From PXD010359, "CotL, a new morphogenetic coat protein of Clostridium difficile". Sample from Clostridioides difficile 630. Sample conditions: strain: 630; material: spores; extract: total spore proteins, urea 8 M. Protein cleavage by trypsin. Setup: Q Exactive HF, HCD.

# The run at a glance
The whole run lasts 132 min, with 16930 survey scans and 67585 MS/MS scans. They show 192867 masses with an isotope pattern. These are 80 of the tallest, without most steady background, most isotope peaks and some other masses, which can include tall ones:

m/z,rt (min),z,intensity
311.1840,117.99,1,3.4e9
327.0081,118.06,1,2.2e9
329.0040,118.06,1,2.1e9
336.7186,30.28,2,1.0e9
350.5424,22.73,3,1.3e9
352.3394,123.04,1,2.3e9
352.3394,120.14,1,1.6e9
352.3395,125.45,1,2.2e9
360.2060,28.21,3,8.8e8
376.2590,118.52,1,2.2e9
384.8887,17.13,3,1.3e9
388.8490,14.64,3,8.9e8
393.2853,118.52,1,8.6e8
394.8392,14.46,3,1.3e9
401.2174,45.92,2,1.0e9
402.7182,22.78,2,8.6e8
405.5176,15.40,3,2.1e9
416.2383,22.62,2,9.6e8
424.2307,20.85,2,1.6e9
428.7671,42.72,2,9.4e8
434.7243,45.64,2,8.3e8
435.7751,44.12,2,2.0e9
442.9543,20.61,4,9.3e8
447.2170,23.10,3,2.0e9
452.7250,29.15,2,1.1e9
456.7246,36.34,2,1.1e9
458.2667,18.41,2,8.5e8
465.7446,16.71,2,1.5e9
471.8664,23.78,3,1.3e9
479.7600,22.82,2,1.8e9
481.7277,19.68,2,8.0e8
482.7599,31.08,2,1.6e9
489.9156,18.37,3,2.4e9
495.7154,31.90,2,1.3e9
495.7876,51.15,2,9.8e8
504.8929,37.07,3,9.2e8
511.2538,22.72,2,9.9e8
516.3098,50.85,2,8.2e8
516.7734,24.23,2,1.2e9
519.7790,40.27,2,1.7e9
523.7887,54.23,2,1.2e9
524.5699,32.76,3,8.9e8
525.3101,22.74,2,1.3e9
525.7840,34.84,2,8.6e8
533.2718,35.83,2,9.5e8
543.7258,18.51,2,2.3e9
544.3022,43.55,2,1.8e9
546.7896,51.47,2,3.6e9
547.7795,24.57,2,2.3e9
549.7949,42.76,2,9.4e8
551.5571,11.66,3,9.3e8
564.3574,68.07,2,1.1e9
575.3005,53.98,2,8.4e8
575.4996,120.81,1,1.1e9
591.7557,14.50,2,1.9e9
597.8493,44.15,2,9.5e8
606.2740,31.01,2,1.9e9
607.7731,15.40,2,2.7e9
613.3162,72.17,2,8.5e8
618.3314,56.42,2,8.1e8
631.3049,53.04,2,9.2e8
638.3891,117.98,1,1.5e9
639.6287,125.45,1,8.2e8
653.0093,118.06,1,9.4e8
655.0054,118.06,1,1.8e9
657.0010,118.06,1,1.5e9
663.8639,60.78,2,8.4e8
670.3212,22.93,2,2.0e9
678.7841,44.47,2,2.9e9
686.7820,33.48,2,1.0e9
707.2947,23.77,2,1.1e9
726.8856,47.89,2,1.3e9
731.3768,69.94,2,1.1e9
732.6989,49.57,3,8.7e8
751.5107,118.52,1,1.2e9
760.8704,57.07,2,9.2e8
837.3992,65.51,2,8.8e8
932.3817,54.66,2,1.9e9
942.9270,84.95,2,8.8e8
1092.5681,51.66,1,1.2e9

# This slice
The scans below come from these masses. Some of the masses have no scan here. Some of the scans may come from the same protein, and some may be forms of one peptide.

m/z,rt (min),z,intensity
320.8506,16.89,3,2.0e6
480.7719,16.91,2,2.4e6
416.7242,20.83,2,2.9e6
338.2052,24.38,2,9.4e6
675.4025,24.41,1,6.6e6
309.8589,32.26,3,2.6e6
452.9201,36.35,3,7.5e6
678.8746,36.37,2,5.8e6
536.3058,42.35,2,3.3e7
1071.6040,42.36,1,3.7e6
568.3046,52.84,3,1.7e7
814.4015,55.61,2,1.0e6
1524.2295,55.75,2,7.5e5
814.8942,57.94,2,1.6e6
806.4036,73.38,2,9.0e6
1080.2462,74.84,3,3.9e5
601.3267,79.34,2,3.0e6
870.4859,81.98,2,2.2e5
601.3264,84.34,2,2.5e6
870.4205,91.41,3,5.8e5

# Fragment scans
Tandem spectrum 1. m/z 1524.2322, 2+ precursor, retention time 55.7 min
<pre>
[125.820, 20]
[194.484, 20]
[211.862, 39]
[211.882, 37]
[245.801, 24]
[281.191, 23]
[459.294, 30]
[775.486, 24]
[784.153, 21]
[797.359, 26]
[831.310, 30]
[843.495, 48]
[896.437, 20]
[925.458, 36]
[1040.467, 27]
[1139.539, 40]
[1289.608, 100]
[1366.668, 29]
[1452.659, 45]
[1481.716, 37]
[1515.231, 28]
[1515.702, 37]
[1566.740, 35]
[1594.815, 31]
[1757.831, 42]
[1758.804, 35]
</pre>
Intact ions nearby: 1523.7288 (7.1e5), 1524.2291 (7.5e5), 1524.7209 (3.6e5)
Fragment ions: no ion series assigned
Top candidate: unknown

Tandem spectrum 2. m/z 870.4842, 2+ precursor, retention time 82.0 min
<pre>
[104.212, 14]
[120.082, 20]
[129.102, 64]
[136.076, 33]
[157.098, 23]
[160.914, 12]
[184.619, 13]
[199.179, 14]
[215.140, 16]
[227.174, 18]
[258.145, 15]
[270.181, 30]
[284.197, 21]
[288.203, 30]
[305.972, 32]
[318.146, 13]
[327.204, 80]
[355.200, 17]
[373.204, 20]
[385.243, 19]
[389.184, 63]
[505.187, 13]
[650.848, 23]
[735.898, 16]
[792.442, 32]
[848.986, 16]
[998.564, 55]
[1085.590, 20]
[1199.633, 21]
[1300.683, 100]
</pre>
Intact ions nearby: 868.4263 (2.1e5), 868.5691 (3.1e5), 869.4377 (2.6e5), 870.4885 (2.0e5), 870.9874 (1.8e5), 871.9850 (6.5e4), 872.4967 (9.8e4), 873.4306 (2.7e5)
Fragment ions:
- 129.102: a1
- 157.098: b1
- 215.140: int LT
- 258.145: int EK
- 270.181: b2
- 284.197: int IGL
- 288.203: y2
- 327.204: b3
- 355.200: int PEK
- 385.243: int IGLT
- 650.848: y11 2+
- 735.898: y13 2+
- 792.442: y14 2+
- 998.564: y8
- 1085.590: y9
- 1199.633: y10
- 1300.683: y11
Top candidate: [+43.0058]-IIGLTNSPEKLNEIR
Confidence in the match: probable
Protein: Putative pyruvate, phosphate dikinase regulatory protein (CD630_24110, Q181Z6)

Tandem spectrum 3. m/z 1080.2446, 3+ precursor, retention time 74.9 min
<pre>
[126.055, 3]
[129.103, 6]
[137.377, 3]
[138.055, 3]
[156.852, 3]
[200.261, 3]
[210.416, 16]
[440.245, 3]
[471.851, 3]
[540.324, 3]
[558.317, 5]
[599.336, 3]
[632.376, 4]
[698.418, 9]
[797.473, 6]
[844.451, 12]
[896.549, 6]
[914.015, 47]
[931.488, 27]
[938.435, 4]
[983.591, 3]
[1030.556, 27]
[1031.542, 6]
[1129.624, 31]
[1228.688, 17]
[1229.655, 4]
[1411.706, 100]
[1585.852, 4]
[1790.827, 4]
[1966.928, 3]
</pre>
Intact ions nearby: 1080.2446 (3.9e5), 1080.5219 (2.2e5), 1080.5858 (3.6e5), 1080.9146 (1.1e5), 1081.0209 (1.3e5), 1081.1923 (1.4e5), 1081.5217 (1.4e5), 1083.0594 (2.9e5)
Fragment ions: no ion series assigned
Top candidate: none found

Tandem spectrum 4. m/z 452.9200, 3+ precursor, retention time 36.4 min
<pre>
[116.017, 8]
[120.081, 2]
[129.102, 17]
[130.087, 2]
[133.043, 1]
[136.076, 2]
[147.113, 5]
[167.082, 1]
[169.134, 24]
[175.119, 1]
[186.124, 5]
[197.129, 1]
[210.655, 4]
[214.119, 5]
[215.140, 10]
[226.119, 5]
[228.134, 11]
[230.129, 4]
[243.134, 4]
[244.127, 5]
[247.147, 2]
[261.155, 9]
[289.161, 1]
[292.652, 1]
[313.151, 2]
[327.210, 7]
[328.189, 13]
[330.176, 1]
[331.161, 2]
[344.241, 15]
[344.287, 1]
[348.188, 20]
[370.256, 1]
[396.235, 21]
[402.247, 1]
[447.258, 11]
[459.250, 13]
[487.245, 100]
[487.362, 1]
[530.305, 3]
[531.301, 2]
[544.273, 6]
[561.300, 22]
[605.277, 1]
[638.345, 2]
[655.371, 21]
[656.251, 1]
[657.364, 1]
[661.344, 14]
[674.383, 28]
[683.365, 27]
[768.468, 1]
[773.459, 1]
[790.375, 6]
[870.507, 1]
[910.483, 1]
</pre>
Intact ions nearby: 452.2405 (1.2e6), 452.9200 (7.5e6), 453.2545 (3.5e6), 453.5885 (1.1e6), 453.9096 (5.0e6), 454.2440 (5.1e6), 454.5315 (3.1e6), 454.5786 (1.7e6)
Fragment ions:
- 129.102: y1-H2O
- 130.087: y1-NH3
- 133.043: Imm-C(cam)
- 147.113: y1
- 169.134: int PV-CO
- 186.124: int NV-CO
- 197.129: int PV
- 214.119: int NV
- 228.134: int IN
- 244.127: b4 2+
- 261.155: y2
- 292.652: b5 2+
- 327.210: b3
- 330.176: y3-H2O
- 331.161: y3-NH3
- 348.188: y3
- 447.258: y4
- 459.250: a4
- 487.245: b4
- 544.273: y10 2+
- 561.300: y5
- 655.371: a6
- 657.364: y6-NH3
- 674.383: y6
- 683.365: b6
- 773.459: y7
- 870.507: y8
- 910.483: b8
Top candidate: RIGC[+57.0215]PVINVSNK
Confidence in the match: confident
Protein: Putative pyruvate, phosphate dikinase regulatory protein (CD630_24110, Q181Z6)

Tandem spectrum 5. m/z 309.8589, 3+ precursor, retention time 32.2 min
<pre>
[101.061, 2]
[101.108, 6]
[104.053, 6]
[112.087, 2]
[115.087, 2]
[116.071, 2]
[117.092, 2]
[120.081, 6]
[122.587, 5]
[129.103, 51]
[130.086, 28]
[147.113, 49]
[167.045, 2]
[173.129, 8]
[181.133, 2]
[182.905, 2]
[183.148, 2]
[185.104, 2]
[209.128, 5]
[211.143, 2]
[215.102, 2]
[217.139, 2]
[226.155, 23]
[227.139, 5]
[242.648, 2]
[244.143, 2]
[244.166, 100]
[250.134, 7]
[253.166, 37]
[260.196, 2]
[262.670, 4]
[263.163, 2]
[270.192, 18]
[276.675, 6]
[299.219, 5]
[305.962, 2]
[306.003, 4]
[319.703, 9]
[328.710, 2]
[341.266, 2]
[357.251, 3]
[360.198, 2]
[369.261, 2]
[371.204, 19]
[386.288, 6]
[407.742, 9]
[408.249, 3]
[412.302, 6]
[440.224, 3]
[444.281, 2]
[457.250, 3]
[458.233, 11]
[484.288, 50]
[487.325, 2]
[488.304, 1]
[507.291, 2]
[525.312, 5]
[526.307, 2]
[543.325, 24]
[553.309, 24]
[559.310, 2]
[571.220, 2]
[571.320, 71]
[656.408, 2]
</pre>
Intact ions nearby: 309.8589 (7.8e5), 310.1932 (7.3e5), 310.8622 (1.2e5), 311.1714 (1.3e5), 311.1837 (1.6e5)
Fragment ions:
- 101.108: Imm-K
- 112.087: Imm-R-NH3
- 122.587: y2 2+
- 129.103: y1-H2O
- 130.086: y1-NH3
- 147.113: y1
- 183.148: int LP-CO
- 211.143: int LP
- 215.102: int VD
- 226.155: y2-H2O
- 227.139: y2-NH3
- 242.648: b4 2+
- 244.166: y2
- 253.166: b2-NH3
- 270.192: b2
- 341.266: a3
- 357.251: y3
- 369.261: b3
- 371.204: int RVD
- 407.742: y7 2+
- 444.281: y4
- 458.233: int RVDS
- 484.288: b4
- 543.325: a5
- 553.309: b5-H2O
- 559.310: y5
- 571.320: b5
Top candidate: IRVDSLPK
Confidence in the match: confident
Protein: Bypass of forespore C C-terminal domain-containing protein (CD630_28080, Q183P2)

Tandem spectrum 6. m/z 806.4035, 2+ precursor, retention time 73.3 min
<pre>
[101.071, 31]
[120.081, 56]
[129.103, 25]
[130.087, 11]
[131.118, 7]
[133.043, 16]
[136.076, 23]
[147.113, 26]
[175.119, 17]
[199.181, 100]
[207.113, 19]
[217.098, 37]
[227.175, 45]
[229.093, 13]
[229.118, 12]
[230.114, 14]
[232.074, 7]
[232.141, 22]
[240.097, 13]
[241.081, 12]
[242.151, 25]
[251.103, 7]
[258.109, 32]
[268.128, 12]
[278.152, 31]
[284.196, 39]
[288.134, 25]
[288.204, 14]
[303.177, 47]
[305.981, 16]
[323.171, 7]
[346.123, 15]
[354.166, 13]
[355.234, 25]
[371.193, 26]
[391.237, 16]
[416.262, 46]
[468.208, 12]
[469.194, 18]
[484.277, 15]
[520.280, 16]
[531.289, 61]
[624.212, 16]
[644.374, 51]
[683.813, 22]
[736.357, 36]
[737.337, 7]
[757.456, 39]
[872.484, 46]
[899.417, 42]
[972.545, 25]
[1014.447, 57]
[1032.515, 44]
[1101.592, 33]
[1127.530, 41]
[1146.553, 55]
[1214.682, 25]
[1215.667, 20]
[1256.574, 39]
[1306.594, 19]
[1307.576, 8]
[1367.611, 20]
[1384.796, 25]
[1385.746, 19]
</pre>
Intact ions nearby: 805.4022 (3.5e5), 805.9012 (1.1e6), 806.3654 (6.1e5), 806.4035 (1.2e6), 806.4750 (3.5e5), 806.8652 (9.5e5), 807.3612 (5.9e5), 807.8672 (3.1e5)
Fragment ions:
- 101.071: Imm-Q
- 129.103: y1-H2O
- 130.087: y1-NH3
- 136.076: Imm-Y
- 147.113: y1
- 199.181: a2
- 227.175: b2
- 278.152: y2
- 346.123: int SEE
- 355.234: b3
- 371.193: int LQE
- 391.237: y3
- 484.277: b4
- 520.280: y4
- 683.813: y11-H2O 2+
- 736.357: y6
- 899.417: y7
- 1014.447: y8
- 1127.530: y9
- 1256.574: y10
- 1367.611: y11-NH3
Top candidate: ILQELDYSEEIMK isolated at M+1
Confidence in the match: confident
Protein: Putative pyruvate, phosphate dikinase regulatory protein (CD630_24110, Q181Z6)

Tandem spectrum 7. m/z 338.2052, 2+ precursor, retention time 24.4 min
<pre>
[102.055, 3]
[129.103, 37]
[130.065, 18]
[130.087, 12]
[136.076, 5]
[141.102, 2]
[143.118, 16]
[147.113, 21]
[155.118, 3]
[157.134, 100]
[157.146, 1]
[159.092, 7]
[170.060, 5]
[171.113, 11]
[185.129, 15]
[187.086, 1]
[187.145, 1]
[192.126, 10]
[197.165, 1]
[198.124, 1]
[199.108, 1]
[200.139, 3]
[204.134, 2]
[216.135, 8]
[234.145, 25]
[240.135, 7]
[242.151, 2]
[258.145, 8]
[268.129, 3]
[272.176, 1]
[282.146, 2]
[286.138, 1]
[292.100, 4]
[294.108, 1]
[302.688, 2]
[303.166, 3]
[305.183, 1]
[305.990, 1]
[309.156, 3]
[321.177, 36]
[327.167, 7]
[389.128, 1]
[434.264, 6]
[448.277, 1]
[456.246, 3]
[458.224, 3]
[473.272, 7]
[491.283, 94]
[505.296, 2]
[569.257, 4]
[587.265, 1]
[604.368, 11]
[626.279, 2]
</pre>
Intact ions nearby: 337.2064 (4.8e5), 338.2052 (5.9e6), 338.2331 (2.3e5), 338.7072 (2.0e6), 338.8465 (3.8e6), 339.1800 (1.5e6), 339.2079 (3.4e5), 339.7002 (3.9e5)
Fragment ions:
- 129.103: y1-H2O
- 130.087: y1-NH3
- 143.118: int LG-CO
- 147.113: y1
- 157.134: a2
- 171.113: int LG
- 185.129: b2
- 216.135: y2-H2O
- 234.145: y2
- 240.135: int GLS-H2O
- 242.151: b3
- 258.145: int GLS
- 302.688: y6 2+
- 303.166: y3-H2O
- 321.177: y3
- 434.264: y4
- 473.272: y5-H2O
- 491.283: y5
- 604.368: y6
Top candidate: ALGLSSK
Confidence in the match: confident
Protein: Putative pyruvate, phosphate dikinase regulatory protein (CD630_24110, Q181Z6)

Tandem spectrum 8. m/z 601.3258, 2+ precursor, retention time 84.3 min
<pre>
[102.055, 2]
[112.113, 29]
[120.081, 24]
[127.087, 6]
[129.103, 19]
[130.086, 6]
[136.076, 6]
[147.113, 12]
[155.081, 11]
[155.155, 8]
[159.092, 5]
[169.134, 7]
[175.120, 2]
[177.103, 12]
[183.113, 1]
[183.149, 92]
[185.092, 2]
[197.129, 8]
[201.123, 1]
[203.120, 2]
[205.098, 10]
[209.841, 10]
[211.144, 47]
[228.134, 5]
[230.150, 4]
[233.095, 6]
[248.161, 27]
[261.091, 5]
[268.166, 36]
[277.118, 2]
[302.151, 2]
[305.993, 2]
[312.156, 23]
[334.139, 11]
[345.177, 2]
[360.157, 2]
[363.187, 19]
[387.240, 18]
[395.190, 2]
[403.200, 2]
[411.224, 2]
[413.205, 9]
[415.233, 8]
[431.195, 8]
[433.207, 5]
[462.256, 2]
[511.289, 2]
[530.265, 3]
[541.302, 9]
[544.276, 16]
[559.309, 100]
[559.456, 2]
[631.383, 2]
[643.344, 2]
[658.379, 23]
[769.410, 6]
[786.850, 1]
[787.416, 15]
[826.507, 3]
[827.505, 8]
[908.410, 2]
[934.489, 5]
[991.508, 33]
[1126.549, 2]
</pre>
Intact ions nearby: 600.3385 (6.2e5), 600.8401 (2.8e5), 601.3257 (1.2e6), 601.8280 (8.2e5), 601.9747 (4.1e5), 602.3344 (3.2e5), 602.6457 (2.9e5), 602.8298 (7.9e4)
Fragment ions:
- 102.055: Imm-E
- 120.081: Imm-F
- 129.103: y1-H2O
- 130.086: y1-NH3
- 136.076: Imm-Y
- 147.113: y1
- 230.150: b2
- 345.177: int KSE
- 541.302: b5-H2O
- 544.276: y4
- 559.309: b5
- 643.344: y5
- 658.379: b6
Top candidate: TKSEIVSYFK
Confidence in the match: possible
Protein: Bypass of forespore C C-terminal domain-containing protein (CD630_28080, Q183P2), if the peptide is right

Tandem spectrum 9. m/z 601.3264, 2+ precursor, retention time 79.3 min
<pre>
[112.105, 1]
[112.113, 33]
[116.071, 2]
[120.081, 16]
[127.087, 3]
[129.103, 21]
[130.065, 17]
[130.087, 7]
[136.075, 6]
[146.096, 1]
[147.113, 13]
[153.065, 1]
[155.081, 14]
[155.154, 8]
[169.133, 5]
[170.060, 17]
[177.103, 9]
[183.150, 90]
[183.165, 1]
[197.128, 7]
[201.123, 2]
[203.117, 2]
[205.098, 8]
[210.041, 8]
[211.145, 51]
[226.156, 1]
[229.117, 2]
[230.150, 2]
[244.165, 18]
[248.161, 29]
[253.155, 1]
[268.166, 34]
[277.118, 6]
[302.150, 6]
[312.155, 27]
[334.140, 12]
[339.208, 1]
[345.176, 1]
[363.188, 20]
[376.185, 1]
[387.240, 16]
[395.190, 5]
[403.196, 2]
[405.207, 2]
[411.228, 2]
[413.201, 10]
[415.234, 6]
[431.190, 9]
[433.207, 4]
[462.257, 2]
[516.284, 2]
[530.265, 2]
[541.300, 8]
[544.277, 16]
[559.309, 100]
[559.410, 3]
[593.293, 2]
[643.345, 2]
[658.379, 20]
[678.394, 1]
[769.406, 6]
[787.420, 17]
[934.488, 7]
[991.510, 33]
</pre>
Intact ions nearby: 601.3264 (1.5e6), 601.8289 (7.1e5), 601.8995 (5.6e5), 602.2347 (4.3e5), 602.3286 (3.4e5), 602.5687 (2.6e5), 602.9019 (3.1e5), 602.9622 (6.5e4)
Fragment ions:
- 120.081: Imm-F
- 129.103: y1-H2O
- 130.087: y1-NH3
- 136.075: Imm-Y
- 147.113: y1
- 230.150: b2
- 345.176: int KSE
- 541.300: b5-H2O
- 544.277: y4
- 559.309: b5
- 643.345: y5
- 658.379: b6
Top candidate: TKSEIVSYFK
Confidence in the match: unlikely
Protein: Bypass of forespore C C-terminal domain-containing protein (CD630_28080, Q183P2), if the peptide is right

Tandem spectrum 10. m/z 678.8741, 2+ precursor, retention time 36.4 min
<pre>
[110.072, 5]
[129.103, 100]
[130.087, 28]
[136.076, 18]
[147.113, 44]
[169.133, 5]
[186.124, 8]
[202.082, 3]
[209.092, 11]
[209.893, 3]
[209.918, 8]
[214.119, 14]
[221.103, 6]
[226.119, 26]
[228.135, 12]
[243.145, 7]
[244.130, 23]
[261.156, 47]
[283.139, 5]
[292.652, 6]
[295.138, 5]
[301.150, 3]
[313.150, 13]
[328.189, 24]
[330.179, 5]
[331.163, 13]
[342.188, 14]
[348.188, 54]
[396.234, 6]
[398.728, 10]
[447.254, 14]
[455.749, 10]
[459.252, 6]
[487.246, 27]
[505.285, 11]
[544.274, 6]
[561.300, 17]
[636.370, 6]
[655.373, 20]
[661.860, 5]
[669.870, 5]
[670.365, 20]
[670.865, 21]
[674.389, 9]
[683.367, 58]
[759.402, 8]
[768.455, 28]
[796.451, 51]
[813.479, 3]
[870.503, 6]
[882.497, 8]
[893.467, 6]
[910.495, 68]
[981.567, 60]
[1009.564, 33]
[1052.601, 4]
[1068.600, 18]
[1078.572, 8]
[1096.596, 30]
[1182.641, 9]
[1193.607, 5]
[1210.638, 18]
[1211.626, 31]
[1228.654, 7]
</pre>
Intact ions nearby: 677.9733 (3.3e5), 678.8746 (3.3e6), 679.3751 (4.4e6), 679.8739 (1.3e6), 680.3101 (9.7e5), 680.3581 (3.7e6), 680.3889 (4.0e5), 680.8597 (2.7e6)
Same neutral mass as scan 4, at another charge and at about the same time. The peaks in common include that scan's b8, y1, y2, y3, y4, y5, y6 and y8.
Fragment ions:
- 129.103: y1-H2O
- 130.087: y1-NH3
- 147.113: y1
- 186.124: int NV-CO
- 202.082: int SN
- 214.119: int NV
- 228.135: int IN
- 243.145: y2-H2O
- 244.130: y2-NH3
- 261.156: y2
- 283.139: int NVS-H2O
- 301.150: int NVS
- 330.179: y3-H2O
- 331.163: y3-NH3
- 342.188: b6 2+
- 348.188: y3
- 398.728: b7 2+
- 447.254: y4
- 455.749: b8 2+
- 459.252: a4
- 487.246: b4
- 505.285: b9 2+
- 561.300: y5
- 655.373: a6
- 669.870: prec-H2O 2+
- 670.365: prec-NH3 2+
- 670.865: prec-NH3 2+ iso1
- 674.389: y6
- 683.367: b6
- 768.455: a7
- 796.451: b7
- 870.503: y8
- 882.497: a8
- 893.467: b8-NH3
- 910.495: b8
- 981.567: a9
- 1009.564: b9
- 1068.600: a10
- 1096.596: b10
- 1182.641: y11-H2O
- 1193.607: b11-NH3
- 1210.638: b11
Top candidate: RIGC[+57.0215]PVINVSNK
Confidence in the match: confident
Protein: Putative pyruvate, phosphate dikinase regulatory protein (CD630_24110, Q181Z6)

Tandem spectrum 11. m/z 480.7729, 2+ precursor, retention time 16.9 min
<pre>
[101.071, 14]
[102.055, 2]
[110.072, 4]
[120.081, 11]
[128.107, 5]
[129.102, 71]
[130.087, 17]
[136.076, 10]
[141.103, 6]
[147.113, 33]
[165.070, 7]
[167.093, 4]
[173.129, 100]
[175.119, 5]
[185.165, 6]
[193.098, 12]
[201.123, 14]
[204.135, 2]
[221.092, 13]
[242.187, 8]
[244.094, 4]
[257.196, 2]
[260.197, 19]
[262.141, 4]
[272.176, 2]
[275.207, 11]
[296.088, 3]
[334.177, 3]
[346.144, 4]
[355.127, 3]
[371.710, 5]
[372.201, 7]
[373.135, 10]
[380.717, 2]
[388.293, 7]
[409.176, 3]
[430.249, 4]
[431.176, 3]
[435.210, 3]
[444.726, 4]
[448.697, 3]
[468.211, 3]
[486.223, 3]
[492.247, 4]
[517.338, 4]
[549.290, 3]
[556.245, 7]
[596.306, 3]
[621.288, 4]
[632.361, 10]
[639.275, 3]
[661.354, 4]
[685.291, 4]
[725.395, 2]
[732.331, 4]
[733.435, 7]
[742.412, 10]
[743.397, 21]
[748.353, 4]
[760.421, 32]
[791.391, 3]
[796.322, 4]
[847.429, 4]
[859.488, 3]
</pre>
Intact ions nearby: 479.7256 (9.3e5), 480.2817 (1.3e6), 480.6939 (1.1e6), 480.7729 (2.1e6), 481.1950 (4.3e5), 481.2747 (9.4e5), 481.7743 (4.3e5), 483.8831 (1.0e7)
Fragment ions:
- 101.071: Imm-Q
- 102.055: Imm-E
- 129.102: y1-H2O
- 130.087: y1-NH3
- 147.113: y1
- 173.129: a2
- 201.123: b2
- 242.187: int IK
- 244.094: int QD
- 257.196: y2-H2O
- 275.207: y2
- 355.127: int QDE-H2O
- 371.710: y6-H2O 2+
- 372.201: y6-NH3 2+
- 373.135: int QDE
- 380.717: y6 2+
- 388.293: y3
- 430.249: y7 2+
- 486.223: int QDEI
- 517.338: y4
- 632.361: y5
- 742.412: y6-H2O
- 743.397: y6-NH3
- 760.421: y6
- 859.488: y7
Top candidate: TVQDEIKK
Confidence in the match: confident
Protein: Bypass of forespore C C-terminal domain-containing protein (CD630_28080, Q183P2)

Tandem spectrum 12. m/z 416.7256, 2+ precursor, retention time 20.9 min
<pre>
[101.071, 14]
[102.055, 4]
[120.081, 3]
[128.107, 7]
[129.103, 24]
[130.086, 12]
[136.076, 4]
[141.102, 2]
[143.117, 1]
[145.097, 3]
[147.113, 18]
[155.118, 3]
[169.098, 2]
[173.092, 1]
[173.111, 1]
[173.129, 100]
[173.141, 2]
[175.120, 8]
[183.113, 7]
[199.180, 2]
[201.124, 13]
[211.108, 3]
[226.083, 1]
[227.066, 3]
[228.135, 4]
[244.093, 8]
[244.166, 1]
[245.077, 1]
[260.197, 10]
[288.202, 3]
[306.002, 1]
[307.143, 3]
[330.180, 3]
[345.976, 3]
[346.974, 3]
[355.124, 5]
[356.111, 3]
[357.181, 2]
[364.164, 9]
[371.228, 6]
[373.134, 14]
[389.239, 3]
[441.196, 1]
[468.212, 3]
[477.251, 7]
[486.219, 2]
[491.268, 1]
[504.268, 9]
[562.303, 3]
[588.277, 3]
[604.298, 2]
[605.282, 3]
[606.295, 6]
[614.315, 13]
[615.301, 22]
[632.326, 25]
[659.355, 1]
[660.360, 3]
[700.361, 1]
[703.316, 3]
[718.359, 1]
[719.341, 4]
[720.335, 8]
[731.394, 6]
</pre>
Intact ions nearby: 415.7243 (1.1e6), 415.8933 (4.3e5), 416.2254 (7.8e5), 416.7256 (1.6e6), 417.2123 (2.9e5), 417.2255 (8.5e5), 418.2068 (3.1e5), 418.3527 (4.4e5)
Against scan 11, the neutral mass is about 128.09 Da lighter. Recurring here: that scan's b2 and y1. Moved by the same mass: scan 11's y3 to 260.197 (y2 here), y4 to 389.239 (y3 here), y5 to 504.268 (y4 here), y6 to 632.326 (y5 here), y7 to 731.394 (y6 here).
Fragment ions:
- 101.071: Imm-Q
- 102.055: Imm-E
- 129.103: y1-H2O
- 130.086: y1-NH3
- 147.113: y1
- 173.129: a2
- 183.113: b2-H2O
- 201.124: b2
- 227.066: int DE-H2O
- 244.093: int QD
- 245.077: int DE
- 260.197: y2
- 355.124: int QDE-H2O
- 371.228: y3-H2O
- 373.134: int QDE
- 389.239: y3
- 486.219: int QDEI
- 504.268: y4
- 614.315: y5-H2O
- 615.301: y5-NH3
- 632.326: y5
- 731.394: y6
Top candidate: TVQDEIK
Confidence in the match: confident
Protein: Bypass of forespore C C-terminal domain-containing protein (CD630_28080, Q183P2)
Probably co-isolated: LNELGC[+57.0215]K/2 at m/z 417.21, with b2 228.135, y2 307.143, y3 364.164, y4 477.251, y5 606.295, y6 720.335

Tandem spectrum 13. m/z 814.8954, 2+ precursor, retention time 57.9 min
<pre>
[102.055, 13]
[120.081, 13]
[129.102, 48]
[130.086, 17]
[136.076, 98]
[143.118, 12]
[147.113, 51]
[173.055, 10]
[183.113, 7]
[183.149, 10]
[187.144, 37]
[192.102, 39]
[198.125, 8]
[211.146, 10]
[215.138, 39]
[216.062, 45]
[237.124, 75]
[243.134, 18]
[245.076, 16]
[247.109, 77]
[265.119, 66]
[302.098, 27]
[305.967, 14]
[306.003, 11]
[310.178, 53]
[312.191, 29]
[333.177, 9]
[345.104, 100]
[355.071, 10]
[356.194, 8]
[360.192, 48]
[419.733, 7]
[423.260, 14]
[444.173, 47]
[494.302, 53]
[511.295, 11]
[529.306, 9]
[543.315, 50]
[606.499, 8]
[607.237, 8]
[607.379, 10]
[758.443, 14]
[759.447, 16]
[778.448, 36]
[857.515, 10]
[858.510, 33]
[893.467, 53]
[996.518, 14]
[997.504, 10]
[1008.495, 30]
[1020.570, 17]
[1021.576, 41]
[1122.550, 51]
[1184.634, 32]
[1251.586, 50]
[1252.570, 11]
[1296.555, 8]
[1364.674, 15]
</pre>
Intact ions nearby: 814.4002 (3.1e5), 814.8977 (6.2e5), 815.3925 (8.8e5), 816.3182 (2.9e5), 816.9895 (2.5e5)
Fragment ions:
- 102.055: Imm-E
- 129.102: y1-H2O
- 130.086: y1-NH3
- 136.076: Imm-Y
- 147.113: y1
- 173.055: int N[+0.9840]G
- 187.144: int TI-CO
- 215.138: int TI
- 237.124: a2
- 243.134: int IE
- 247.109: b2-H2O
- 265.119: b2
- 310.178: y2
- 345.104: int NDN[+0.9840]
- 356.194: int GNIA
- 360.192: b3-H2O
- 423.260: y3
- 494.302: y4
- 607.379: y5
- 778.448: y7
- 893.467: y8
- 1008.495: y9
- 1122.550: y10
- 1251.586: y11
- 1364.674: y12
Top candidate: YTIENDN[+0.9840]GNIALYK
Confidence in the match: confident
Protein: Bypass of forespore C C-terminal domain-containing protein (CD630_28080, Q183P2)

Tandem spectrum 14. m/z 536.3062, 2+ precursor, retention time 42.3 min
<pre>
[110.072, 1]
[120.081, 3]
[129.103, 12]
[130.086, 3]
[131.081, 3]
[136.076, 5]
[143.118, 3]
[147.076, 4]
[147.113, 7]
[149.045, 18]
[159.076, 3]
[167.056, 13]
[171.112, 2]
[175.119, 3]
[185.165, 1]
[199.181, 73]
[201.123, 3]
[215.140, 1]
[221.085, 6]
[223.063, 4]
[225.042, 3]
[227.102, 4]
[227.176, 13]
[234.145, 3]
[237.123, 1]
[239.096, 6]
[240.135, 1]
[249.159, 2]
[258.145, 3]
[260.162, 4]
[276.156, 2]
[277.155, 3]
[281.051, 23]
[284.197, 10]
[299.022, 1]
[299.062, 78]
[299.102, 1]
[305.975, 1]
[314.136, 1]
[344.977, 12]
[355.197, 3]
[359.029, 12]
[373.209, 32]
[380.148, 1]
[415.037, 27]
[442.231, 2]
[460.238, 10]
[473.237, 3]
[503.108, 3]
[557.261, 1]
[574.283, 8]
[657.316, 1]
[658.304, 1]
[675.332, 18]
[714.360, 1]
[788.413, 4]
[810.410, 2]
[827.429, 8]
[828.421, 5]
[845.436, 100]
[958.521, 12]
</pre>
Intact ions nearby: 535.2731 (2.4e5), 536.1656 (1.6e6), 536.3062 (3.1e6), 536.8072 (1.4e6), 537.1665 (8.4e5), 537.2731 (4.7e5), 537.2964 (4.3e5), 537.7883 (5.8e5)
Fragment ions:
- 129.103: y1-H2O
- 130.086: y1-NH3
- 143.118: int IG-CO
- 147.113: y1
- 171.112: int IG
- 199.181: a2
- 215.140: int LT
- 227.102: int PE
- 227.176: b2
- 258.145: y2-H2O
- 276.156: y2
- 284.197: b3
- 314.136: int SPE
- 355.197: y3-H2O
- 373.209: y3
- 442.231: y4-H2O
- 460.238: y4
- 557.261: y5-NH3
- 574.283: y5
- 657.316: y6-H2O
- 658.304: y6-NH3
- 675.332: y6
- 788.413: y7
- 827.429: y8-H2O
- 845.436: y8
- 958.521: y9
Top candidate: IIGLTNSPEK
Confidence in the match: confident
Protein: Putative pyruvate, phosphate dikinase regulatory protein (CD630_24110, Q181Z6)

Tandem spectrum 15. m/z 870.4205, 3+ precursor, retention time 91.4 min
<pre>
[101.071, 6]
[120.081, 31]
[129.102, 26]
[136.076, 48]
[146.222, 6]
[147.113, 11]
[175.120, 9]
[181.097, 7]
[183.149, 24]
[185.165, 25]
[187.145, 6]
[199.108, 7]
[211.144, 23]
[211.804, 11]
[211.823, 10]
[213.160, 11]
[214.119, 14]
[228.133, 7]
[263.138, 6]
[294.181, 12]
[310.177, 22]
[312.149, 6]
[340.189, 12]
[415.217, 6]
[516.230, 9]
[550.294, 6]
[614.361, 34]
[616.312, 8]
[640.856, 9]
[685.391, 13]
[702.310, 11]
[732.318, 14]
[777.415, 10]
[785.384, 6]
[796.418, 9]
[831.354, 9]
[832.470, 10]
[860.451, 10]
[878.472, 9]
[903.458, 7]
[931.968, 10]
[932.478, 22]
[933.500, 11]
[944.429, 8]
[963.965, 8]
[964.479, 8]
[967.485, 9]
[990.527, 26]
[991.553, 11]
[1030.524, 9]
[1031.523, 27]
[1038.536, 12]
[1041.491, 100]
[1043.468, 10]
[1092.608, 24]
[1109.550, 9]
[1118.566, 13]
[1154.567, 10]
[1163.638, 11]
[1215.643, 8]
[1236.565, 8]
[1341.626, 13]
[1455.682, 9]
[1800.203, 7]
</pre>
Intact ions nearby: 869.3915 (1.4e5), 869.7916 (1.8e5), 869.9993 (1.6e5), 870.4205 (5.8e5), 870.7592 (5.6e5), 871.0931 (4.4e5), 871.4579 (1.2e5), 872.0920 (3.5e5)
Fragment ions: no ion series assigned
Top candidate: unassigned

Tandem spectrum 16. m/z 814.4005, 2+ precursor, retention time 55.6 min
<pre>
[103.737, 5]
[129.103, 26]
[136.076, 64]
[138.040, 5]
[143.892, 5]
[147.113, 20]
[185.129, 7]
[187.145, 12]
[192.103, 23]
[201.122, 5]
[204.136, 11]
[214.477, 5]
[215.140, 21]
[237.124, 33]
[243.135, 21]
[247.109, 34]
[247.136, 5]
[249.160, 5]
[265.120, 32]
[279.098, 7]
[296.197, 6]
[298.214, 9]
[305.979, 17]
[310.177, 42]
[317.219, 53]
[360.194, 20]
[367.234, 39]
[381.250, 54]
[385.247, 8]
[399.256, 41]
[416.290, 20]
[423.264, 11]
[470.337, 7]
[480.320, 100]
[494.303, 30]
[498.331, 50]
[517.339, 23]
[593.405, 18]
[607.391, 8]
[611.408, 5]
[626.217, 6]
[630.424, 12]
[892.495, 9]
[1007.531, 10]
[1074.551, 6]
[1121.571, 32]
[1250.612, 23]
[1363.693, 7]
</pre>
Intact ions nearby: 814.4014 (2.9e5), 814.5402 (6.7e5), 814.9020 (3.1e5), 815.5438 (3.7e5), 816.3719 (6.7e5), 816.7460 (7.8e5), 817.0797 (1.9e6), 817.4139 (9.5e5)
Compared with scan 13, the neutral mass is about 0.99 Da lighter. Recurring here: scan 13's b2, y1, y2, y3, y4 and y5. Moved by the same mass: scan 13's y8 to 892.495, y10 to 1121.571, y11 to 1250.612, y12 to 1363.693.
Fragment ions:
- 129.103: y1-H2O
- 136.076: Imm-Y
- 147.113: y1
- 237.124: a2
- 247.109: b2-H2O
- 265.120: b2
- 298.214: int IAL
- 310.177: y2
- 360.194: b3-H2O
- 423.264: y3
- 494.303: y4
- 607.391: y5
- 892.495: y8
- 1007.531: y9
- 1121.571: y10
- 1250.612: y11
- 1363.693: y12
Top candidate: YTIENDNGNIALYK
Confidence in the match: confident
Protein: Bypass of forespore C C-terminal domain-containing protein (CD630_28080, Q183P2)

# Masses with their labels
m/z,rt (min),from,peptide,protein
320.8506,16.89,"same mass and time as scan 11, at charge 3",TVQDEIKK,Bypass of forespore C C-terminal domain-containing protein (Q183P2)
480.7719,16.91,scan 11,TVQDEIKK,Bypass of forespore C C-terminal domain-containing protein (Q183P2)
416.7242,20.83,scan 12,TVQDEIK,Bypass of forespore C C-terminal domain-containing protein (Q183P2)
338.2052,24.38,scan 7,ALGLSSK,CD630_24110
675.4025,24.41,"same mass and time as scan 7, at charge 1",ALGLSSK,CD630_24110
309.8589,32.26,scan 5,IRVDSLPK,Bypass of forespore C C-terminal domain-containing protein (Q183P2)
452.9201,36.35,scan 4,RIGC[+57.0215]PVINVSNK,CD630_24110
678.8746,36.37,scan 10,RIGC[+57.0215]PVINVSNK,CD630_24110
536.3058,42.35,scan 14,IIGLTNSPEK,CD630_24110
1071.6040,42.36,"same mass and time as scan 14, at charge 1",IIGLTNSPEK,CD630_24110
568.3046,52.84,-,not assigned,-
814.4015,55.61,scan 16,YTIENDNGNIALYK,Bypass of forespore C C-terminal domain-containing protein (Q183P2)
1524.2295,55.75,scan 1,not assigned,-
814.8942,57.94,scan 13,YTIENDN[+0.9840]GNIALYK,Bypass of forespore C C-terminal domain-containing protein (Q183P2)
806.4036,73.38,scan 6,ILQELDYSEEIMK isolated at M+1,CD630_24110
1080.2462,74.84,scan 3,not assigned,-
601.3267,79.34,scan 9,TKSEIVSYFK (only a guess),"Bypass of forespore C C-terminal domain-containing protein (Q183P2), if the peptide is right"
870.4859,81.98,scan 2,[+43.0058]-IIGLTNSPEKLNEIR,CD630_24110
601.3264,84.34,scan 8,TKSEIVSYFK (only a guess),"Bypass of forespore C C-terminal domain-containing protein (Q183P2), if the peptide is right"
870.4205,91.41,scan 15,not assigned,-

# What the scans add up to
- Scans 2, 4, 6, 7, 10 and 14: 5 peptides of Putative pyruvate, phosphate dikinase regulatory protein (CD630_24110, Q181Z6). These scans cover residues 195-209, 215-221 and 230-254 of its 280 residues.
- Scans 5, 11, 12, 13 and 16: 4 peptides of Bypass of forespore C C-terminal domain-containing protein (CD630_28080, Q183P2). These scans cover residues 147-160 and 175-190 of its 209 residues. Scans 8 and 9 may belong here too.